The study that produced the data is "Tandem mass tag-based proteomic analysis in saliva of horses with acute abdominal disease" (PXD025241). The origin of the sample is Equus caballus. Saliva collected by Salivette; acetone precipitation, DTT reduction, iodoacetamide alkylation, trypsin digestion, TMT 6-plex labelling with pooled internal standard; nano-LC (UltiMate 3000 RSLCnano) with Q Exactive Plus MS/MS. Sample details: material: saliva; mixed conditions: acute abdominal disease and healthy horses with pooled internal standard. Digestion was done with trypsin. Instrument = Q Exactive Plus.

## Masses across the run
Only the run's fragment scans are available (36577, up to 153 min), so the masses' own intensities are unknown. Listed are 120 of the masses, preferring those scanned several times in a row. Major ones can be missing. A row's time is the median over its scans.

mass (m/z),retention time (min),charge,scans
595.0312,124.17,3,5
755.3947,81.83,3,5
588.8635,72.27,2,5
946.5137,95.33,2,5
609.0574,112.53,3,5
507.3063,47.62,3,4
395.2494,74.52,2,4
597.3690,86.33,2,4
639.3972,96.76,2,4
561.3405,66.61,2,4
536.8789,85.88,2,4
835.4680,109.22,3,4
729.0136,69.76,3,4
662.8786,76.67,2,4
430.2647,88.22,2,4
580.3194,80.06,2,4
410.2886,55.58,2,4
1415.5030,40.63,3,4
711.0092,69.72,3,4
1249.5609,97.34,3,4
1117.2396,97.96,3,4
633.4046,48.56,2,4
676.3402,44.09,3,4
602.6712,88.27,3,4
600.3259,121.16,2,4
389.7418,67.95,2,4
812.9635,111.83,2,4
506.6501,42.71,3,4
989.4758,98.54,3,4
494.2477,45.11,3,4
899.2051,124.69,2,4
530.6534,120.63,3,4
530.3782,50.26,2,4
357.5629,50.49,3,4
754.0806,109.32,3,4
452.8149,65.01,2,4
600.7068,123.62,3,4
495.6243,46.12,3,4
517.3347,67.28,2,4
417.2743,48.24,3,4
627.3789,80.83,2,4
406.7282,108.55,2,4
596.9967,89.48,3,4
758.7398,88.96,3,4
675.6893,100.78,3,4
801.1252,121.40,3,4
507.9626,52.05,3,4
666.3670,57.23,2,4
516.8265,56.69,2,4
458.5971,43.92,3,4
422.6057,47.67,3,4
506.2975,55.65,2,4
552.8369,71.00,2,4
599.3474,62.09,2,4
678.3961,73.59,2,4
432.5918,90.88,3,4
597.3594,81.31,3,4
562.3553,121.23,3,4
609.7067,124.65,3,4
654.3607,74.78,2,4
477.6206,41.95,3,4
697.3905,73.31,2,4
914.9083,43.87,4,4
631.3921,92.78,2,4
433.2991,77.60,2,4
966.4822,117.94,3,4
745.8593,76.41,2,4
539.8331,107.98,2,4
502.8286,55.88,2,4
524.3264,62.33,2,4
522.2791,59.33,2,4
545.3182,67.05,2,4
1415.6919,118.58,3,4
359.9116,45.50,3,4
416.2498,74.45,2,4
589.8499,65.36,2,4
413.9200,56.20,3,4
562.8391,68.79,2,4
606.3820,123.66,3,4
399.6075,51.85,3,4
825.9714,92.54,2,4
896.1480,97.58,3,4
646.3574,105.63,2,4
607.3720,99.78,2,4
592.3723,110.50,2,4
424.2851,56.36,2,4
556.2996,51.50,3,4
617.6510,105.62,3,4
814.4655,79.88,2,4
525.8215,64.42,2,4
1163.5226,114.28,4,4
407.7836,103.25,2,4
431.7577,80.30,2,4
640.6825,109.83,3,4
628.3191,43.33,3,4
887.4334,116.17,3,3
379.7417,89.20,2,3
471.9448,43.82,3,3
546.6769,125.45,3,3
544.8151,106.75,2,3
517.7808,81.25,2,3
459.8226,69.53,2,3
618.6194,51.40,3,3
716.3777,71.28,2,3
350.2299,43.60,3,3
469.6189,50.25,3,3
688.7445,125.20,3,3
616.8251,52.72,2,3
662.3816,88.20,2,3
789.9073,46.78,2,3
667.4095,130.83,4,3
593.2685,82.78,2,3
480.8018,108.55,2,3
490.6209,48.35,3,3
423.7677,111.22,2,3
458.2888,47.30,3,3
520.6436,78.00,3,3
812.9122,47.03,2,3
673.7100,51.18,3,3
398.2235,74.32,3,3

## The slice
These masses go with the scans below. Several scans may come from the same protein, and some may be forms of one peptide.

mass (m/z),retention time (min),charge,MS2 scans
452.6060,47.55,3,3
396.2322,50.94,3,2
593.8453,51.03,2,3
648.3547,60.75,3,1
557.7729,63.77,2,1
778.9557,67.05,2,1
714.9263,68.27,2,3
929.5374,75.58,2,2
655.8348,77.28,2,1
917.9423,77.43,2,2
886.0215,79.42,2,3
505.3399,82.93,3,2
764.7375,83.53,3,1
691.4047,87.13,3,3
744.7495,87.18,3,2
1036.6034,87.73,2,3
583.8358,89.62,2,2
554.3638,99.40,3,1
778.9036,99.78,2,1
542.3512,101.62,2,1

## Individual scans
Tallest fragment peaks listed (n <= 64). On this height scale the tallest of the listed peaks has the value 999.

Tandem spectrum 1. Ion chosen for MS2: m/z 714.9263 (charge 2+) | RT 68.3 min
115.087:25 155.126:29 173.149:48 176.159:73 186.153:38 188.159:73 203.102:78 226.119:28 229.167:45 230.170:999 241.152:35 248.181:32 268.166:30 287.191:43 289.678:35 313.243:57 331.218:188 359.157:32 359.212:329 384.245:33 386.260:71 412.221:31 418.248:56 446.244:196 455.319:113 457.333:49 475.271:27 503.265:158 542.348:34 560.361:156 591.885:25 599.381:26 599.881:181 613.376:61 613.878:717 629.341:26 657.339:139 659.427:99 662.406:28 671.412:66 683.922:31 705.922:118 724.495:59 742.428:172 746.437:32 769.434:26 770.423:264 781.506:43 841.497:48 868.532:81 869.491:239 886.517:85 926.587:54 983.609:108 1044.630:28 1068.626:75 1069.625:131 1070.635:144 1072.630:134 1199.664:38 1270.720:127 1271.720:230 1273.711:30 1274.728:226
Matched peaks: 203.102 -> y2 | 560.361 -> y3 | 659.427 -> y4 | 926.587 -> y7 | 983.609 -> y8 | 1070.635 -> y9 | 359.212 -> b1 | 446.244 -> b2 | 503.265 -> b3 | 657.339 -> b5 | 770.423 -> b6 | 869.491 -> b7 | 613.878 -> b8^2 | 662.406 -> b9^2 | 542.348 -> y3-18 | 331.218 -> a1 | 418.248 -> a2 | 475.271 -> a3 | 629.341 -> a5 | 742.428 -> a6 | 841.497 -> a7 | 705.922 -> prec-18^2 | 268.166 -> PGL internal | 455.319 -> K[TMT6plex]P internal | 457.333 -> VK[TMT6plex] internal | 724.495 -> PGLVK[TMT6plex] internal | 230.170 -> cleaved tag
ID: [TMT6plex]-ESGPGLVK[TMT6plex]PS, firm
Source protein: Immunoglobulin heavy constant mu (IGHM, H9GZQ9)

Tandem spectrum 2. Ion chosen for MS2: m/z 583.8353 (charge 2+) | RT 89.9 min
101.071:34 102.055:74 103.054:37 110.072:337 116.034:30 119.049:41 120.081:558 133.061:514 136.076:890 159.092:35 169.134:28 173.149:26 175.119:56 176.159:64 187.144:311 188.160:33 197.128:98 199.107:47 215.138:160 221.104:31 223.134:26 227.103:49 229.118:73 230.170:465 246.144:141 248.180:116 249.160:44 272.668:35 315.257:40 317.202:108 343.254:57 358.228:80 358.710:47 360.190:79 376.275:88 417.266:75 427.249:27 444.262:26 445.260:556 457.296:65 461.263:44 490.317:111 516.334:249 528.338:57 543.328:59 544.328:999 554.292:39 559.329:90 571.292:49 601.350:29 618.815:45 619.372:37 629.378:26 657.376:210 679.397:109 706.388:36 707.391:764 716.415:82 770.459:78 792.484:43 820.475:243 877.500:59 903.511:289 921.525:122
Matched peaks: 133.061 -> y1 | 246.144 -> y2 | 317.202 -> b1 | 445.260 -> b2 | 544.328 -> b3 | 707.391 -> b4 | 820.475 -> b5 | 921.525 -> b6 | 116.034 -> y1-17 | 229.118 -> y2-17 | 427.249 -> b2-18 | 903.511 -> b6-18 | 417.266 -> a2 | 516.334 -> a3 | 679.397 -> a4 | 792.484 -> a5 | 187.144 -> LT-28 internal | 197.128 -> LT-18 internal | 215.138 -> LT internal | 101.071 -> immonium Q | 136.076 -> immonium Y | 230.170 -> cleaved tag
ID: [TMT6plex]-SQVYLTLN, firm
Source protein: Immunoglobulin heavy constant mu (IGHM, H9GZQ9)

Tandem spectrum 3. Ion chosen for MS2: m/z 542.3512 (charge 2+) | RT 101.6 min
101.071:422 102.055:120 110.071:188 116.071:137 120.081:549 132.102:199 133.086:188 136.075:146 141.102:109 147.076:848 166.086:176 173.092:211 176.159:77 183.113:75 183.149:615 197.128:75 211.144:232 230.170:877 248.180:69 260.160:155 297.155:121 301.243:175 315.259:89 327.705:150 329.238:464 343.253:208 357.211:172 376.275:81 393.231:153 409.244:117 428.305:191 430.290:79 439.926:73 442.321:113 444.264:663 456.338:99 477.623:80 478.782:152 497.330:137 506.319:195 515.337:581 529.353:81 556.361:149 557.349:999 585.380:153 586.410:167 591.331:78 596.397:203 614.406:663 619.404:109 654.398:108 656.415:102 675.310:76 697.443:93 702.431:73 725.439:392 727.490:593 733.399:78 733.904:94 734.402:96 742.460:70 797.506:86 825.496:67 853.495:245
Matched peaks: 147.076 -> y1 | 260.160 -> y2 | 357.211 -> y3 | 329.238 -> b1 | 428.305 -> b2 | 515.337 -> b3 | 614.406 -> b4 | 727.490 -> b5 | 497.330 -> b3-18 | 596.397 -> b4-18 | 301.243 -> a1 | 586.410 -> a4 | 101.071 -> immonium Q | 230.170 -> cleaved tag
ID: [TMT6plex]-VVSVLPIQ, firm
Source protein: Immunoglobulin heavy constant mu (IGHM, H9GZQ9)

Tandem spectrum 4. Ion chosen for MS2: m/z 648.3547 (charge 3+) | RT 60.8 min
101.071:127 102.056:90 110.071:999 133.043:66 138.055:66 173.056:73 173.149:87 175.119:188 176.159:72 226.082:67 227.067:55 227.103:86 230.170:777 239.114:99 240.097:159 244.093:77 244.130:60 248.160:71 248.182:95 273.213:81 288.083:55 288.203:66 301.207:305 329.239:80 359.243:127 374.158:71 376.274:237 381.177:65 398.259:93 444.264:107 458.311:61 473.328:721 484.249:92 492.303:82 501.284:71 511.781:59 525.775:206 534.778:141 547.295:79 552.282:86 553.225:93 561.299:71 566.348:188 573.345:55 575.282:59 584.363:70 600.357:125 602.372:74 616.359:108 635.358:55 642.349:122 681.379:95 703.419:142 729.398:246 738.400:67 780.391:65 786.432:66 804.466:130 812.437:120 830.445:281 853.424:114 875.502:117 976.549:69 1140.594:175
Matched peaks: 376.274 -> y1 | 473.328 -> y2 | 602.372 -> y3 | 703.419 -> y4 | 804.466 -> y5 | 875.502 -> y6 | 976.549 -> y7 | 329.239 -> b1 | 444.264 -> b2 | 501.284 -> b3 | 600.357 -> b4 | 729.398 -> b5 | 830.445 -> b6 | 484.249 -> b7^2 | 534.778 -> b8^2 | 584.363 -> y3-18 | 812.437 -> b6-18 | 525.775 -> b8-18^2 | 561.299 -> b9-18^2 | 642.349 -> prec-18^3 | 173.056 -> DG internal | 227.103 -> EP internal | 239.114 -> TH internal | 102.056 -> immonium E | 110.071 -> immonium H | 230.170 -> cleaved tag
ID: [TMT6plex]-VDGVETHTATTEPK[TMT6plex], firm
Source protein: Immunoglobulin heavy constant mu (IGHM, H9GZQ9)

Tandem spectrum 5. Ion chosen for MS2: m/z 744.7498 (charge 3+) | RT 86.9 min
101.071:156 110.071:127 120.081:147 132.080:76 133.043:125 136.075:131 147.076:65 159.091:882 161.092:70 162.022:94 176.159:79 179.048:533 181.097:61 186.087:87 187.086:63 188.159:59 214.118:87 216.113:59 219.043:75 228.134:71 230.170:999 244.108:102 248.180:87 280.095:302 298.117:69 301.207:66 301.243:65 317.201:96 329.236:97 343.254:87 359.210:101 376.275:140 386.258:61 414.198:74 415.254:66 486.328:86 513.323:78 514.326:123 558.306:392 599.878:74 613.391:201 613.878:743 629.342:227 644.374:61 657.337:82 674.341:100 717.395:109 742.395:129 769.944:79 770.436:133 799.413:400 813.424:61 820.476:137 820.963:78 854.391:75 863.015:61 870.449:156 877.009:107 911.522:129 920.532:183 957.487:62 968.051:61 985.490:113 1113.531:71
Against scan 1, this peptide measures about 803.39 Da heavier. The peaks in common include that scan's b1, b5, b6 and b8^2.
Matched peaks: 179.048 -> y1 | 280.095 -> y2 | 359.210 -> b1 | 657.337 -> b5 | 770.436 -> b6 | 613.878 -> b8^2 | 769.944 -> b11^2 | 820.476 -> b12^2 | 877.009 -> b13^2 | 920.532 -> b14^2 | 911.522 -> b14-18^2 | 968.051 -> b15-18^2 | 629.342 -> a5 | 414.198 -> PSQT internal | 415.254 -> TLSL internal | 101.071 -> immonium Q | 133.043 -> immonium C(cam) | 230.170 -> cleaved tag
ID: [TMT6plex]-ESGPGLVK[TMT6plex]PSQTLSLTC[Carbamidomethyl], firm
Source protein: Immunoglobulin heavy constant mu (IGHM, H9GZQ9)

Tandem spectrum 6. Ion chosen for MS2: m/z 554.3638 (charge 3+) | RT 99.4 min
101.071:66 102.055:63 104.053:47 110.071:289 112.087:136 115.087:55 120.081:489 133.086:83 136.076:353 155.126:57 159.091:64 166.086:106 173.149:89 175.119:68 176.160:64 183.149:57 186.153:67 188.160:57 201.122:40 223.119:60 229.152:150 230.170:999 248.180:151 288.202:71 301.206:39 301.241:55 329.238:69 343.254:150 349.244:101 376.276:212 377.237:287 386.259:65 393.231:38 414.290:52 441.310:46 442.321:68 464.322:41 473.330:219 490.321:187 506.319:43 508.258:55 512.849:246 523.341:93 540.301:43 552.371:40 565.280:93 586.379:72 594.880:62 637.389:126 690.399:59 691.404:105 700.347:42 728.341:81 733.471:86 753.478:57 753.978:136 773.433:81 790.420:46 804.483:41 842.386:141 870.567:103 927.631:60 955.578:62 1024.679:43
Matched peaks: 376.276 -> y1 | 473.330 -> y2 | 927.631 -> y4 | 464.322 -> y4^2 | 1024.679 -> y5 | 512.849 -> y5^2 | 586.379 -> y6^2 | 377.237 -> b1 | 490.321 -> b2 | 637.389 -> b3 | 594.880 -> b6^2 | 349.244 -> a1 | 552.371 -> PPK[TMT6plex] internal | 120.081 -> immonium F | 230.170 -> cleaved tag
ID: [TMT6plex]-FIFPPK[TMT6plex]PK[TMT6plex], firm
Source protein: Immunoglobulin heavy constant mu (IGHM, H9GZQ9)

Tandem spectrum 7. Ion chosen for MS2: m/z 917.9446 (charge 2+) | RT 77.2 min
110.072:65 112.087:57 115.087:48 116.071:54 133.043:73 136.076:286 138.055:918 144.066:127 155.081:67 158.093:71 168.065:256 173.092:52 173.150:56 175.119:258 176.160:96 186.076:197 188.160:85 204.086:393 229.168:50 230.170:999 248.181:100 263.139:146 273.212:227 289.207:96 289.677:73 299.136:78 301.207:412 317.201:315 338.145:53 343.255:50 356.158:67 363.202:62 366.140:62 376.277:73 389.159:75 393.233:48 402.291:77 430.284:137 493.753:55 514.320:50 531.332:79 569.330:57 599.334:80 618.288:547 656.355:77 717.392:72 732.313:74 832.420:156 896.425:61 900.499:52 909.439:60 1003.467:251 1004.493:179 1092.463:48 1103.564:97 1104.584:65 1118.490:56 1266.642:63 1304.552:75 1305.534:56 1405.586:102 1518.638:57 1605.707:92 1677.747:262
Matched peaks: 175.119 -> y1 | 732.313 -> y5 | 1003.467 -> y8 | 1118.490 -> y9 | 1304.552 -> y11 | 1405.586 -> y12 | 317.201 -> b1 | 430.284 -> b2 | 531.332 -> b3 | 717.392 -> b5 | 832.420 -> b6 | 1004.493 -> b8 | 1103.564 -> b9 | 1266.642 -> b10 | 158.093 -> y1-17 | 389.159 -> y3-17 | 289.207 -> a1 | 402.291 -> a2 | 909.439 -> prec-17^2 | 112.087 -> immonium R-17 | 133.043 -> immonium C(cam) | 136.076 -> immonium Y | 230.170 -> cleaved tag
ID: [TMT6plex]-SLTGEDTAVYYC[Carbamidomethyl]AR, firm
Source protein: Immunoglobulin heavy constant mu (IGHM, H9GZQ9)

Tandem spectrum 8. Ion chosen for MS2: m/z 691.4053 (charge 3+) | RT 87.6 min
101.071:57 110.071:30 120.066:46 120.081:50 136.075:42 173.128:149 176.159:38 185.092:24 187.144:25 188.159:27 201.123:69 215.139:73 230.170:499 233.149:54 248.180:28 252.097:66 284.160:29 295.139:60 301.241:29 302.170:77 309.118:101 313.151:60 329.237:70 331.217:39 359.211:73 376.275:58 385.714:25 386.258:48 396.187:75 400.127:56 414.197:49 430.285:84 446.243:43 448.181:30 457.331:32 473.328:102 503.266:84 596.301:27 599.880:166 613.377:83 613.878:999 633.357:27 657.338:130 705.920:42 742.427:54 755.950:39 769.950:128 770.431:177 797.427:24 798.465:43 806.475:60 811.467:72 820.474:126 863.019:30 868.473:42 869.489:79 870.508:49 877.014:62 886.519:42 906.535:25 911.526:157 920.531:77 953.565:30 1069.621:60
Compared with scan 5, the neutral mass is about 160.03 Da lighter. The peaks in common include that scan's b1, b5, b8^2, b11^2, b12^2, b13^2 and b14^2. Moved by the same mass: scan 5's y2 to 120.066 (y1 here).
Matched peaks: 120.066 -> y1 | 233.149 -> y2 | 359.211 -> b1 | 446.243 -> b2 | 503.266 -> b3 | 657.338 -> b5 | 869.489 -> b7 | 613.878 -> b8^2 | 705.920 -> b10^2 | 769.950 -> b11^2 | 820.474 -> b12^2 | 877.014 -> b13^2 | 920.531 -> b14^2 | 215.139 -> y2-18 | 302.170 -> y3-18 | 811.467 -> b12-18^2 | 911.526 -> b14-18^2 | 331.217 -> a1 | 173.128 -> LS-28 internal | 185.092 -> PS internal | 201.123 -> LS internal | 295.139 -> PSQ-18 internal | 313.151 -> PSQ internal | 414.197 -> PSQT internal | 457.331 -> VK[TMT6plex] internal | 101.071 -> immonium Q | 230.170 -> cleaved tag
ID: [TMT6plex]-ESGPGLVK[TMT6plex]PSQTLSLT, firm
Source protein: Immunoglobulin heavy constant mu (IGHM, H9GZQ9)

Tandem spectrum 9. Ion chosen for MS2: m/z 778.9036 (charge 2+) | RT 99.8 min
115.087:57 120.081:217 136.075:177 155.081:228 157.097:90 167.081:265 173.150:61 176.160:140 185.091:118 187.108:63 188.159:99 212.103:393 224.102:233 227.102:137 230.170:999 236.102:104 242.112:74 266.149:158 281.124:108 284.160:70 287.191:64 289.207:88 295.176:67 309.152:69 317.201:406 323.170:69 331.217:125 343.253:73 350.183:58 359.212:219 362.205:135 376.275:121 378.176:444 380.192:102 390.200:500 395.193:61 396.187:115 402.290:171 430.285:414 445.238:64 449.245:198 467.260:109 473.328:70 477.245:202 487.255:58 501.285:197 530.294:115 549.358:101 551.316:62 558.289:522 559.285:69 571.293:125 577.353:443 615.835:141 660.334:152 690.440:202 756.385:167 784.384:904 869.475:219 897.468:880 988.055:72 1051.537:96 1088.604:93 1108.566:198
Matched peaks: 660.334 -> y7 | 390.200 -> b1 | 487.255 -> b2 | 558.289 -> b3 | 784.384 -> b5 | 897.468 -> b6 | 1051.537 -> b8 | 1108.566 -> b9 | 362.205 -> a1 | 530.294 -> a3 | 756.385 -> a5 | 869.475 -> a6 | 212.103 -> PGG internal | 224.102 -> GPS-18 internal | 242.112 -> GPS internal | 266.149 -> PAP internal | 284.160 -> PSV internal | 309.152 -> PGGP internal | 395.193 -> PAPE internal | 396.187 -> PGGPS internal | 120.081 -> immonium F | 230.170 -> cleaved tag
ID: [TMT6plex]-C[Carbamidomethyl]PAPELPGGPSVF, firm
Source protein: Immunoglobulin heavy constant mu (IGHM, H9GZQ9)

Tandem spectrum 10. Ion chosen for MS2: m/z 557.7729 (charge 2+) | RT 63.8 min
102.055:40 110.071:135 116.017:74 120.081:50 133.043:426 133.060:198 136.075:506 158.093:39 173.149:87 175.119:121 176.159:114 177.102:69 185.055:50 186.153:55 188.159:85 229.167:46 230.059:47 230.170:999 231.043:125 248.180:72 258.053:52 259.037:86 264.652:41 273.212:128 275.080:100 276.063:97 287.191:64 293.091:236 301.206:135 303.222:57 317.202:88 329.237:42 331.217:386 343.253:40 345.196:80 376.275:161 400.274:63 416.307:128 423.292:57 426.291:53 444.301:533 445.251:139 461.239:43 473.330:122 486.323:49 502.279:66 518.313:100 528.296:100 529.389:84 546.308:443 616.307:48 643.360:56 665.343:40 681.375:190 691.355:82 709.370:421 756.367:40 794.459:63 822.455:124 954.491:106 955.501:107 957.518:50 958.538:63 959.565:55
Matched peaks: 133.060 -> y1 | 293.091 -> y2 | 317.202 -> b1 | 546.308 -> b3 | 709.370 -> b4 | 822.455 -> b5 | 275.080 -> y2-18 | 276.063 -> y2-17 | 528.296 -> b3-18 | 691.355 -> b4-18 | 518.313 -> a3 | 681.375 -> a4 | 794.459 -> a5 | 133.043 -> immonium C(cam) | 136.075 -> immonium Y | 230.170 -> cleaved tag
ID: [TMT6plex]-SQTYIC[Carbamidomethyl]N, firm
Source protein: a variant or close relative of Immunoglobulin heavy constant mu (IGHM, H9GZQ9)

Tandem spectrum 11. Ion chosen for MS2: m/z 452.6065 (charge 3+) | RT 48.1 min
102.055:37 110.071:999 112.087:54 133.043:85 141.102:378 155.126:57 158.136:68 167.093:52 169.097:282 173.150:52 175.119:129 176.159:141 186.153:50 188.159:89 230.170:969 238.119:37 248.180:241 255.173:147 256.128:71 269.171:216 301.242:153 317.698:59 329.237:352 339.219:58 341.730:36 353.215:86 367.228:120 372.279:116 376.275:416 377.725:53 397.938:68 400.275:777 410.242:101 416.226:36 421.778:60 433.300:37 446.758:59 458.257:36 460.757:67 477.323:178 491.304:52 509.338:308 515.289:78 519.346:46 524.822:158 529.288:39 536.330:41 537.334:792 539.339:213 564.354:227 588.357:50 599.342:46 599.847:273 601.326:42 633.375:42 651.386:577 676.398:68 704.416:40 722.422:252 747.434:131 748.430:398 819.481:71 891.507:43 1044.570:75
Matched peaks: 376.275 -> y1 | 477.323 -> y2 | 564.354 -> y3 | 651.386 -> y4 | 722.422 -> y5 | 819.481 -> y6 | 410.242 -> y6^2 | 329.237 -> b1 | 400.275 -> b2 | 537.334 -> b3 | 269.171 -> b3^2 | 317.698 -> b4^2 | 353.215 -> b5^2 | 633.375 -> y4-18 | 704.416 -> y5-18 | 301.242 -> a1 | 372.279 -> a2 | 509.338 -> a3 | 141.102 -> PA-28 internal | 169.097 -> PA internal | 238.119 -> PAS-18 internal | 256.128 -> PAS internal | 110.071 -> immonium H | 230.170 -> cleaved tag
ID: [TMT6plex]-VAHPASSTK[TMT6plex], firm
Source protein: Immunoglobulin heavy constant mu (IGHM, H9GZQ9)

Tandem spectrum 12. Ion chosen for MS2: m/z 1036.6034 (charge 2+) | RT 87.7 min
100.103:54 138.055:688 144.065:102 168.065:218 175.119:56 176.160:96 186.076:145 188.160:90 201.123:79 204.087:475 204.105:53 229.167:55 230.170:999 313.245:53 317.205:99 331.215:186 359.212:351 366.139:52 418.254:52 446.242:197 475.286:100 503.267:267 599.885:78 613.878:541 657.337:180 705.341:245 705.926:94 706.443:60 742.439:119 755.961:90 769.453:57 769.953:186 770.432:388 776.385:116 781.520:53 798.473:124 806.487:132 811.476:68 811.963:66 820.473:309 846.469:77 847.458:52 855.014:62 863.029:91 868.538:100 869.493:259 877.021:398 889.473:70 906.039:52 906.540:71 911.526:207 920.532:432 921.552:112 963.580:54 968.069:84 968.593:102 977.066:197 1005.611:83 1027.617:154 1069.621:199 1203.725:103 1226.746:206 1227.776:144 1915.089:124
The same neutral mass as scan 8, in a different charge state and at about the same time. Shared peaks include that scan's b5, b7, b8^2, b10^2, b11^2, b12^2, b13^2 and b14^2.
Matched peaks: 846.469 -> y8 | 1203.725 -> y9 | 359.212 -> b1 | 446.242 -> b2 | 503.267 -> b3 | 657.337 -> b5 | 770.432 -> b6 | 869.493 -> b7 | 1226.746 -> b8 | 613.878 -> b8^2 | 705.926 -> b10^2 | 769.953 -> b11^2 | 820.473 -> b12^2 | 877.021 -> b13^2 | 920.532 -> b14^2 | 977.066 -> b15^2 | 811.476 -> b12-18^2 | 811.963 -> b12-17^2 | 911.526 -> b14-18^2 | 968.069 -> b15-18^2 | 331.215 -> a1 | 418.254 -> a2 | 1027.617 -> prec-18^2 | 201.123 -> LS internal | 230.170 -> cleaved tag
ID: [TMT6plex]-ESGPGLVK[TMT6plex]PSQTLSLT, firm
Source protein: Immunoglobulin heavy constant mu (IGHM, H9GZQ9)

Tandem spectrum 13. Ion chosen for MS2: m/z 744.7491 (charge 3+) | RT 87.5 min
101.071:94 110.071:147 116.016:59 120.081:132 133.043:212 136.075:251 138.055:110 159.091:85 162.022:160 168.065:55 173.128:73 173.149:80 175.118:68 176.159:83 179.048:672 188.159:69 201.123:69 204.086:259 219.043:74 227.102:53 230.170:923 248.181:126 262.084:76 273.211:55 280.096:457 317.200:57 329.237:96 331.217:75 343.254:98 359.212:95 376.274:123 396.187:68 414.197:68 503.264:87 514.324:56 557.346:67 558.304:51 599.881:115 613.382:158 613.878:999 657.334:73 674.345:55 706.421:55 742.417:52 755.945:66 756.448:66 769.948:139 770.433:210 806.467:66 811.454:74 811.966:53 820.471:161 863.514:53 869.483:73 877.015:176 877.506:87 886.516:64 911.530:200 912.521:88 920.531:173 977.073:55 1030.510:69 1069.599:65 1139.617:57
Same precursor as scan 5. Shared peaks include that scan's b5, b8^2, b11^2, b12^2, b13^2, b14^2, y1 and y2.
Matched peaks: 179.048 -> y1 | 280.096 -> y2 | 359.212 -> b1 | 503.264 -> b3 | 657.334 -> b5 | 869.483 -> b7 | 613.878 -> b8^2 | 769.948 -> b11^2 | 820.471 -> b12^2 | 877.015 -> b13^2 | 920.531 -> b14^2 | 977.073 -> b15^2 | 262.084 -> y2-18 | 811.966 -> b12-17^2 | 911.530 -> b14-18^2 | 331.217 -> a1 | 173.128 -> LS-28 internal | 201.123 -> LS internal | 414.197 -> PSQT internal | 101.071 -> immonium Q | 133.043 -> immonium C(cam) | 230.170 -> cleaved tag
ID: [TMT6plex]-ESGPGLVK[TMT6plex]PSQTLSLTC[Carbamidomethyl], firm
Source protein: Immunoglobulin heavy constant mu (IGHM, H9GZQ9)

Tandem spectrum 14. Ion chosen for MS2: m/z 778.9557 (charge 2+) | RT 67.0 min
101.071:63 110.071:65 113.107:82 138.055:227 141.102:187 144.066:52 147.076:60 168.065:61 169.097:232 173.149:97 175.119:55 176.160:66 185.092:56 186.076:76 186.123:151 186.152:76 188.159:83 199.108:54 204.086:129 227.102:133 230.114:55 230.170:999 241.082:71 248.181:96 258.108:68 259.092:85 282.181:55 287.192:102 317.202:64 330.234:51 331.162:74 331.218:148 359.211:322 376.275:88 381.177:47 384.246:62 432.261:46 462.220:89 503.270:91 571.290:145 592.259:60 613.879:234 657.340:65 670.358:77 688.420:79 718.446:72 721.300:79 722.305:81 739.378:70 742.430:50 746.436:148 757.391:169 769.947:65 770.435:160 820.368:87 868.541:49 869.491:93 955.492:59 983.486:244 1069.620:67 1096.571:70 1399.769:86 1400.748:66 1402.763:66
Compared with scan 1, the neutral mass is about 128.06 Da heavier. The peaks in common include scan 1's b1, b3, b5, b6, b7 and b8^2. Shifted by that mass: that scan's y2 to 331.162 (y3 here), y3 to 688.420 (y4 here).
Matched peaks: 147.076 -> y1 | 331.162 -> y3 | 688.420 -> y4 | 359.211 -> b1 | 503.270 -> b3 | 657.340 -> b5 | 770.435 -> b6 | 869.491 -> b7 | 613.879 -> b8^2 | 331.218 -> a1 | 742.430 -> a6 | 769.947 -> prec-18^2 | 101.071 -> immonium Q | 230.170 -> cleaved tag
ID: [TMT6plex]-ESGPGLVK[TMT6plex]PSQ, firm
Source protein: Immunoglobulin heavy constant mu (IGHM, H9GZQ9)

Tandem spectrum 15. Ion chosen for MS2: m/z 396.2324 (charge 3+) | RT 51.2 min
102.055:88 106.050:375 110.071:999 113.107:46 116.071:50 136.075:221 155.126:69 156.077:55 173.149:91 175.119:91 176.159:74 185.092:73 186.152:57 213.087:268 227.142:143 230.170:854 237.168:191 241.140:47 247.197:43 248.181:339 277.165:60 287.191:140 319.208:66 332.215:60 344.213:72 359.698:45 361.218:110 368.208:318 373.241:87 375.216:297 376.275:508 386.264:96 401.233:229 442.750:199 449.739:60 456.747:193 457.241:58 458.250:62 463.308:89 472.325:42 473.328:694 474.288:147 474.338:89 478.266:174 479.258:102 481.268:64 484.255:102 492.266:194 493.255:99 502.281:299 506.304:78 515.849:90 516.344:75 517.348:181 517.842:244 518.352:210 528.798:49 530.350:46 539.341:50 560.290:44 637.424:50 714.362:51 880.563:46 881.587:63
Matched peaks: 376.275 -> y1 | 473.328 -> y2 | 237.168 -> y2^2 | 287.191 -> b1 | 401.233 -> b2 | 502.281 -> b3 | 714.362 -> b5 | 373.241 -> a2 | 474.288 -> a3 | 230.170 -> cleaved tag
ID: [TMT6plex]-GNTPDPK[TMT6plex], good
Source protein: Immunoglobulin heavy constant mu (IGHM, H9GZQ9)

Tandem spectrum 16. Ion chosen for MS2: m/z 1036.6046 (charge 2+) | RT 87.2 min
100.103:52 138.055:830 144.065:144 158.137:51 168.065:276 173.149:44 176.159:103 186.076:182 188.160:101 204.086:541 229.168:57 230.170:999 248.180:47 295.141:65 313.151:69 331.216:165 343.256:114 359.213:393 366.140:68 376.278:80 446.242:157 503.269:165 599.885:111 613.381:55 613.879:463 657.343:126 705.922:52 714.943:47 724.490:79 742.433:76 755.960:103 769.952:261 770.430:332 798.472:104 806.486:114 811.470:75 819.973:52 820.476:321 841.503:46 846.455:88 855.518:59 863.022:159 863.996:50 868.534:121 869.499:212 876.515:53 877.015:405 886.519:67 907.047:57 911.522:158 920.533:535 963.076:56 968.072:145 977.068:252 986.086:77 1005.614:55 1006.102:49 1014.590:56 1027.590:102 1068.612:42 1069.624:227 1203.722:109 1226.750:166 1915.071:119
The same neutral mass as scan 8, at another charge and at about the same time. Shared peaks include that scan's b5, b7, b8^2, b10^2, b11^2, b12^2, b13^2 and b14^2.
Matched peaks: 846.455 -> y8 | 1203.722 -> y9 | 359.213 -> b1 | 446.242 -> b2 | 503.269 -> b3 | 657.343 -> b5 | 770.430 -> b6 | 869.499 -> b7 | 1226.750 -> b8 | 613.879 -> b8^2 | 705.922 -> b10^2 | 769.952 -> b11^2 | 820.476 -> b12^2 | 877.015 -> b13^2 | 920.533 -> b14^2 | 977.068 -> b15^2 | 811.470 -> b12-18^2 | 911.522 -> b14-18^2 | 968.072 -> b15-18^2 | 331.216 -> a1 | 742.433 -> a6 | 841.503 -> a7 | 1027.590 -> prec-18^2 | 295.141 -> PSQ-18 internal | 313.151 -> PSQ internal | 724.490 -> PGLVK[TMT6plex] internal | 230.170 -> cleaved tag
ID: [TMT6plex]-ESGPGLVK[TMT6plex]PSQTLSLT, firm
Source protein: Immunoglobulin heavy constant mu (IGHM, H9GZQ9)

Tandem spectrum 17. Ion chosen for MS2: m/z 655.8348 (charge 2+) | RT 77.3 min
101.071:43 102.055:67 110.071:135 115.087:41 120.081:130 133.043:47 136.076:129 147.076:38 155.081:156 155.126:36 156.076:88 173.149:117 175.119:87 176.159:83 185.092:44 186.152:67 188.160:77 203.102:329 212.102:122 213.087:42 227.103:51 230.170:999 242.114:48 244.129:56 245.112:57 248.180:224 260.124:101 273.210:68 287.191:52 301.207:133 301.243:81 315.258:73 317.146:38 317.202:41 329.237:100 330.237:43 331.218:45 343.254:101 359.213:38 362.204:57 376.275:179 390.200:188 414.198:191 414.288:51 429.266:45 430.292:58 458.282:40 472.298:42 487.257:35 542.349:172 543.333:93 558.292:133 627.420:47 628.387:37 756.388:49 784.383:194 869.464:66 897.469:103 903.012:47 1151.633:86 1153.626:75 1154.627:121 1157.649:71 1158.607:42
Against scan 9, the neutral mass is about 246.14 Da lighter. Recurring here: scan 9's b1, b2, b3, b5 and b6. Shifted by that mass: that scan's y7 to 414.198 (y5 here).
Matched peaks: 203.102 -> y2 | 260.124 -> y3 | 317.146 -> y4 | 414.198 -> y5 | 390.200 -> b1 | 487.257 -> b2 | 558.292 -> b3 | 784.383 -> b5 | 897.469 -> b6 | 185.092 -> y2-18 | 242.114 -> y3-18 | 362.204 -> a1 | 756.388 -> a5 | 212.102 -> PGG internal | 102.055 -> immonium E | 133.043 -> immonium C(cam) | 230.170 -> cleaved tag
ID: [TMT6plex]-C[Carbamidomethyl]PAPELPGGPS, firm
Source protein: Immunoglobulin heavy constant mu (IGHM, H9GZQ9)

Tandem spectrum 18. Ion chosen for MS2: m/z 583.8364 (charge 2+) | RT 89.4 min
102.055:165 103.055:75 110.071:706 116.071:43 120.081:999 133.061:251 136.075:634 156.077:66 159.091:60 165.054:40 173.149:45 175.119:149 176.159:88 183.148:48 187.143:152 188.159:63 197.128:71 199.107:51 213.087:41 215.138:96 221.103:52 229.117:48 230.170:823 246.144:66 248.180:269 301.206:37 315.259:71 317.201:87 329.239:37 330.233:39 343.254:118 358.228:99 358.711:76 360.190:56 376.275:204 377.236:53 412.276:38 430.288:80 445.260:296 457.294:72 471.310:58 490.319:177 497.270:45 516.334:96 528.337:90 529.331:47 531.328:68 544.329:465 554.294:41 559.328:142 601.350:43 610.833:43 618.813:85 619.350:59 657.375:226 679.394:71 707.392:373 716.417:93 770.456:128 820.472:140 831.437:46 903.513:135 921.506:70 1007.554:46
Same precursor as scan 2. Recurring here: scan 2's b1, b2, b3, b4, b5, y1 and y2.
Matched peaks: 133.061 -> y1 | 246.144 -> y2 | 317.201 -> b1 | 445.260 -> b2 | 544.329 -> b3 | 707.392 -> b4 | 820.472 -> b5 | 229.117 -> y2-17 | 903.513 -> b6-18 | 516.334 -> a3 | 679.394 -> a4 | 136.075 -> immonium Y | 230.170 -> cleaved tag
ID: [TMT6plex]-SQVYLTLN, firm
Source protein: Immunoglobulin heavy constant mu (IGHM, H9GZQ9)

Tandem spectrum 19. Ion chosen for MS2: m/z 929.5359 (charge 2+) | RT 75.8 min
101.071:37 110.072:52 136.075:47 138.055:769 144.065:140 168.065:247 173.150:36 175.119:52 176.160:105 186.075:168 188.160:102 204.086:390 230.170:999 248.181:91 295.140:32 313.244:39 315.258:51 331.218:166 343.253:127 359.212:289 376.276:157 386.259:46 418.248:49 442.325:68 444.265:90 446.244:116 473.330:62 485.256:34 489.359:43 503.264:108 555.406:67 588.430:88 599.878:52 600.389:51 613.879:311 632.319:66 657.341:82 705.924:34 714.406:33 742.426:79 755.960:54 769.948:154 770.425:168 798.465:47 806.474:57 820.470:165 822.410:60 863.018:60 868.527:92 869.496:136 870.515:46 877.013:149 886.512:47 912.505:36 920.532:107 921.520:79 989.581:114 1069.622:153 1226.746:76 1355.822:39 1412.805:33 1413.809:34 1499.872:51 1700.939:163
Relative to scan 12, this peptide measures about 214.13 Da lighter. Recurring here: that scan's b6, b7, b8, b8^2, b10^2, b11^2, b12^2 and b13^2. Shifted by that mass: scan 12's y8 to 632.319 (y6 here), y9 to 989.581 (y7 here).
Matched peaks: 632.319 -> y6 | 989.581 -> y7 | 1355.822 -> y11 | 1499.872 -> y13 | 359.212 -> b1 | 446.244 -> b2 | 503.264 -> b3 | 657.341 -> b5 | 770.425 -> b6 | 869.496 -> b7 | 1226.746 -> b8 | 613.879 -> b8^2 | 705.924 -> b10^2 | 769.948 -> b11^2 | 820.470 -> b12^2 | 877.013 -> b13^2 | 485.256 -> b3-18 | 331.218 -> a1 | 418.248 -> a2 | 742.426 -> a6 | 920.532 -> prec-18^2 | 101.071 -> immonium Q | 230.170 -> cleaved tag
ID: [TMT6plex]-ESGPGLVK[TMT6plex]PSQTLS, firm
Source protein: Immunoglobulin heavy constant mu (IGHM, H9GZQ9)

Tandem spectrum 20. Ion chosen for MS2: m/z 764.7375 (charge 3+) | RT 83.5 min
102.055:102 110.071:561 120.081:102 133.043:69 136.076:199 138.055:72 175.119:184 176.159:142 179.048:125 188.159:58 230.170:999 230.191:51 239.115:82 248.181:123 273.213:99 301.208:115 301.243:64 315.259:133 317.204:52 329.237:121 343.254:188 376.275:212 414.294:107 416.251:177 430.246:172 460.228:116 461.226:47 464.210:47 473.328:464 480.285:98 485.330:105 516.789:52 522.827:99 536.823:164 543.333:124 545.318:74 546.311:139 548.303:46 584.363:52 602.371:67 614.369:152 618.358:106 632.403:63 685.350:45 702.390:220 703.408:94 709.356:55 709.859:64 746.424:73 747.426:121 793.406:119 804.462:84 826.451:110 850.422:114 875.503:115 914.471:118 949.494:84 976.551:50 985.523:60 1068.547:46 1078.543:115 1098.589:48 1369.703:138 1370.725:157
Relative to scan 4, the neutral mass is about 349.15 Da heavier. Recurring here: scan 4's y1, y2, y3, y4, y5, y6 and y7. Shifted by that mass, divided by the ion's charge: scan 4's b2 to 793.406 (b4 here), b3 to 850.422 (b5 here), b4 to 949.494 (b6 here), b5 to 1078.543 (b7 here), b8^2 to 709.356 (b10^2 here).
Matched peaks: 376.275 -> y1 | 473.328 -> y2 | 602.371 -> y3 | 703.408 -> y4 | 804.462 -> y5 | 875.503 -> y6 | 976.551 -> y7 | 416.251 -> b1 | 793.406 -> b4 | 850.422 -> b5 | 949.494 -> b6 | 1078.543 -> b7 | 709.356 -> b10^2 | 584.363 -> y3-18 | 548.303 -> y8-18^2 | 102.055 -> immonium E | 110.071 -> immonium H | 136.076 -> immonium Y | 230.170 -> cleaved tag | 709.859 -> b10^2 iso1
ID: [TMT6plex]-WYVDGVETHTATTEPK[TMT6plex], firm
Source protein: a variant or close relative of Immunoglobulin heavy constant mu (IGHM, H9GZQ9)

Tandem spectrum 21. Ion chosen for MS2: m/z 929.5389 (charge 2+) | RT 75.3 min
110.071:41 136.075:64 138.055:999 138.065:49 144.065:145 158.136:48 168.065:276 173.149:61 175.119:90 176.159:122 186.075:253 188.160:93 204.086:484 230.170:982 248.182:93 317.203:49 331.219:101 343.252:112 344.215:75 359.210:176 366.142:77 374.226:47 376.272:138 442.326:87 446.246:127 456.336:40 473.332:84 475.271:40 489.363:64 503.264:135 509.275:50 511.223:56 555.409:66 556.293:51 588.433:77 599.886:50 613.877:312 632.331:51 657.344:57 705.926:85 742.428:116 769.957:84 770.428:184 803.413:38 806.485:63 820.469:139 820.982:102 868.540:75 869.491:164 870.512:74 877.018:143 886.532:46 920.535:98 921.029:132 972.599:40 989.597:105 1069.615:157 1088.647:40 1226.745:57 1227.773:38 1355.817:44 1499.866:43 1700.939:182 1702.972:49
Same precursor as scan 19. The peaks in common include that scan's b10^2, b11^2, b12^2, b13^2, y6, y7, y11 and y13.
Matched peaks: 632.331 -> y6 | 989.597 -> y7 | 1088.647 -> y8 | 1355.817 -> y11 | 1499.866 -> y13 | 359.210 -> b1 | 446.246 -> b2 | 503.264 -> b3 | 657.344 -> b5 | 770.428 -> b6 | 869.491 -> b7 | 1226.745 -> b8 | 613.877 -> b8^2 | 705.926 -> b10^2 | 769.957 -> b11^2 | 820.469 -> b12^2 | 877.018 -> b13^2 | 331.219 -> a1 | 475.271 -> a3 | 742.428 -> a6 | 920.535 -> prec-18^2 | 921.029 -> prec-17^2 | 230.170 -> cleaved tag
ID: [TMT6plex]-ESGPGLVK[TMT6plex]PSQTLS, firm
Source protein: Immunoglobulin heavy constant mu (IGHM, H9GZQ9)

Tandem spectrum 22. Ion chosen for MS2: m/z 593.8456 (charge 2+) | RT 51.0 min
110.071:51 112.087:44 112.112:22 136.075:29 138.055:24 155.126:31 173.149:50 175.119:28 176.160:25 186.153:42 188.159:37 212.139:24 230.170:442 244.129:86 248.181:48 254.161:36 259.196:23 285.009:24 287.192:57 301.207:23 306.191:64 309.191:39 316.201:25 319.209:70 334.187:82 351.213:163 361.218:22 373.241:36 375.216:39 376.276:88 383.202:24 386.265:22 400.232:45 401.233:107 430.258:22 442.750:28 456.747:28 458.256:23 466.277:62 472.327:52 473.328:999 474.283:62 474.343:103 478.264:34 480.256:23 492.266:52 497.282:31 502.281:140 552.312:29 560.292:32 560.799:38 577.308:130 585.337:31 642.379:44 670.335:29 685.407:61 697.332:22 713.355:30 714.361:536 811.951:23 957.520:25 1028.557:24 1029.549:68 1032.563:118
The same neutral mass as scan 15, at another charge and at about the same time. Shared peaks include scan 15's b1, b2, b3, b5, y1 and y2.
Matched peaks: 376.276 -> y1 | 473.328 -> y2 | 685.407 -> y4 | 287.192 -> b1 | 401.233 -> b2 | 502.281 -> b3 | 714.361 -> b5 | 697.332 -> b5-17 | 259.196 -> a1 | 373.241 -> a2 | 474.283 -> a3 | 230.170 -> cleaved tag
ID: [TMT6plex]-GNTPDPK[TMT6plex], good
Source protein: Immunoglobulin heavy constant mu (IGHM, H9GZQ9)

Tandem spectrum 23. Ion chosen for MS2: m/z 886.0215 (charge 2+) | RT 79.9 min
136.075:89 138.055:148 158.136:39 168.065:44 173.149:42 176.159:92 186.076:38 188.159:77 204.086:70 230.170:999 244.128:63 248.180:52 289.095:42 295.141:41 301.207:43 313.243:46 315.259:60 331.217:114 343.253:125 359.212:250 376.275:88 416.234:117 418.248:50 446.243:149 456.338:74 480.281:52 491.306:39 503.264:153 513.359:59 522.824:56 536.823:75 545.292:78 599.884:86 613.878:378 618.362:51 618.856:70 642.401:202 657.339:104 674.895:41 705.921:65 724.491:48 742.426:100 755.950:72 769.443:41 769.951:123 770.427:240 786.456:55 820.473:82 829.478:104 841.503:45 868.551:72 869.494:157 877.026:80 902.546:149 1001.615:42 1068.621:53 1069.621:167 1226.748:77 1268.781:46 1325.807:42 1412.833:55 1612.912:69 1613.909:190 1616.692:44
Relative to scan 19, the neutral mass is about 87.03 Da lighter. Shared peaks include that scan's b5, b6, b7, b8, b8^2, b10^2, b11^2 and b12^2. Shifted by that mass: scan 19's y6 to 545.292 (y5 here), y7 to 902.546 (y6 here), y11 to 1268.781 (y10 here), y13 to 1412.833 (y12 here).
Matched peaks: 545.292 -> y5 | 902.546 -> y6 | 1001.615 -> y7 | 1268.781 -> y10 | 1325.807 -> y11 | 1412.833 -> y12 | 359.212 -> b1 | 446.243 -> b2 | 503.264 -> b3 | 657.339 -> b5 | 770.427 -> b6 | 869.494 -> b7 | 1226.748 -> b8 | 613.878 -> b8^2 | 705.921 -> b10^2 | 769.951 -> b11^2 | 820.473 -> b12^2 | 331.217 -> a1 | 418.248 -> a2 | 742.426 -> a6 | 877.026 -> prec-18^2 | 724.491 -> PGLVK[TMT6plex] internal | 230.170 -> cleaved tag
ID: [TMT6plex]-ESGPGLVK[TMT6plex]PSQTL, firm
Source protein: Immunoglobulin heavy constant mu (IGHM, H9GZQ9)

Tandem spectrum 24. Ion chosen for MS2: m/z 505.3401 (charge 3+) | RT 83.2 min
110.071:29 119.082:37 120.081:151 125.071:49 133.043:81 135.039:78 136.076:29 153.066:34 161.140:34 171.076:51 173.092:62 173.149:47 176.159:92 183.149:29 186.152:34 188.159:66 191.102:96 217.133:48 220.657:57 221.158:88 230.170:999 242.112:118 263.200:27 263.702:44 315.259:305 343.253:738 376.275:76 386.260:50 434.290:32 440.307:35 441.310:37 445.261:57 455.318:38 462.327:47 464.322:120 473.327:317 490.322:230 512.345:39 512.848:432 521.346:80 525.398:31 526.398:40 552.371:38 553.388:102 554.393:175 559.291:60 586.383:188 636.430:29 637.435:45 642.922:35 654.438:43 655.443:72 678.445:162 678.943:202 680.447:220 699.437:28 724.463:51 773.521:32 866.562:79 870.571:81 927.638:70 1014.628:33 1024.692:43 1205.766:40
Relative to scan 6, the neutral mass is about 147.07 Da lighter. Recurring here: scan 6's y1, y2, y4, y4^2, y5, y5^2 and y6^2. Shifted by that mass, divided by the ion's charge: that scan's b2 to 343.253 (b1 here), b3 to 490.322 (b2 here), b6^2 to 521.346 (b5^2 here).
Matched peaks: 376.275 -> y1 | 473.327 -> y2 | 927.638 -> y4 | 464.322 -> y4^2 | 1024.692 -> y5 | 512.848 -> y5^2 | 586.383 -> y6^2 | 343.253 -> b1 | 490.322 -> b2 | 521.346 -> b5^2 | 455.318 -> y2-18 | 512.345 -> b5-18^2 | 315.259 -> a1 | 462.327 -> a2 | 552.371 -> PPK[TMT6plex] internal | 699.437 -> FPPK[TMT6plex] internal | 120.081 -> immonium F | 230.170 -> cleaved tag
ID: [TMT6plex]-IFPPK[TMT6plex]PK[TMT6plex], firm
Source protein: Immunoglobulin heavy constant mu (IGHM, H9GZQ9)

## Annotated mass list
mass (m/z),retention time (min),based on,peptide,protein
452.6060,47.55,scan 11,[TMT6plex]-VAHPASSTK[TMT6plex],IGHM
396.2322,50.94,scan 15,[TMT6plex]-GNTPDPK[TMT6plex],IGHM
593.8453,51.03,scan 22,[TMT6plex]-GNTPDPK[TMT6plex],IGHM
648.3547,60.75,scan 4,[TMT6plex]-VDGVETHTATTEPK[TMT6plex],IGHM
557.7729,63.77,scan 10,[TMT6plex]-SQTYIC[Carbamidomethyl]N,a variant or close relative of IGHM
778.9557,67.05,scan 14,[TMT6plex]-ESGPGLVK[TMT6plex]PSQ,IGHM
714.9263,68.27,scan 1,[TMT6plex]-ESGPGLVK[TMT6plex]PS,IGHM
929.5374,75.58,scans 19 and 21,[TMT6plex]-ESGPGLVK[TMT6plex]PSQTLS,IGHM
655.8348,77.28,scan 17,[TMT6plex]-C[Carbamidomethyl]PAPELPGGPS,IGHM
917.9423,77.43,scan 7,[TMT6plex]-SLTGEDTAVYYC[Carbamidomethyl]AR,IGHM
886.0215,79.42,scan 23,[TMT6plex]-ESGPGLVK[TMT6plex]PSQTL,IGHM
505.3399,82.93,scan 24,[TMT6plex]-IFPPK[TMT6plex]PK[TMT6plex],IGHM
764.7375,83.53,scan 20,[TMT6plex]-WYVDGVETHTATTEPK[TMT6plex],a variant or close relative of IGHM
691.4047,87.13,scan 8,[TMT6plex]-ESGPGLVK[TMT6plex]PSQTLSLT,IGHM
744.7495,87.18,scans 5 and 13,[TMT6plex]-ESGPGLVK[TMT6plex]PSQTLSLTC[Carbamidomethyl],IGHM
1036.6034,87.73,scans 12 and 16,[TMT6plex]-ESGPGLVK[TMT6plex]PSQTLSLT,IGHM
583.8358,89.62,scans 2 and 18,[TMT6plex]-SQVYLTLN,IGHM
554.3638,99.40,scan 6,[TMT6plex]-FIFPPK[TMT6plex]PK[TMT6plex],IGHM
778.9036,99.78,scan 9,[TMT6plex]-C[Carbamidomethyl]PAPELPGGPSVF,IGHM
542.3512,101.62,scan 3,[TMT6plex]-VVSVLPIQ,IGHM

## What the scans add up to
- Scans 1, 2, 3, 4, 5, 6, 7, 8, 9, 10, 11, 12, 13, 14, 15, 16, 17, 18, 19, 20, 21, 22, 23 and 24: 18 peptides of Immunoglobulin heavy constant mu (IGHM, H9GZQ9) or of its close relatives.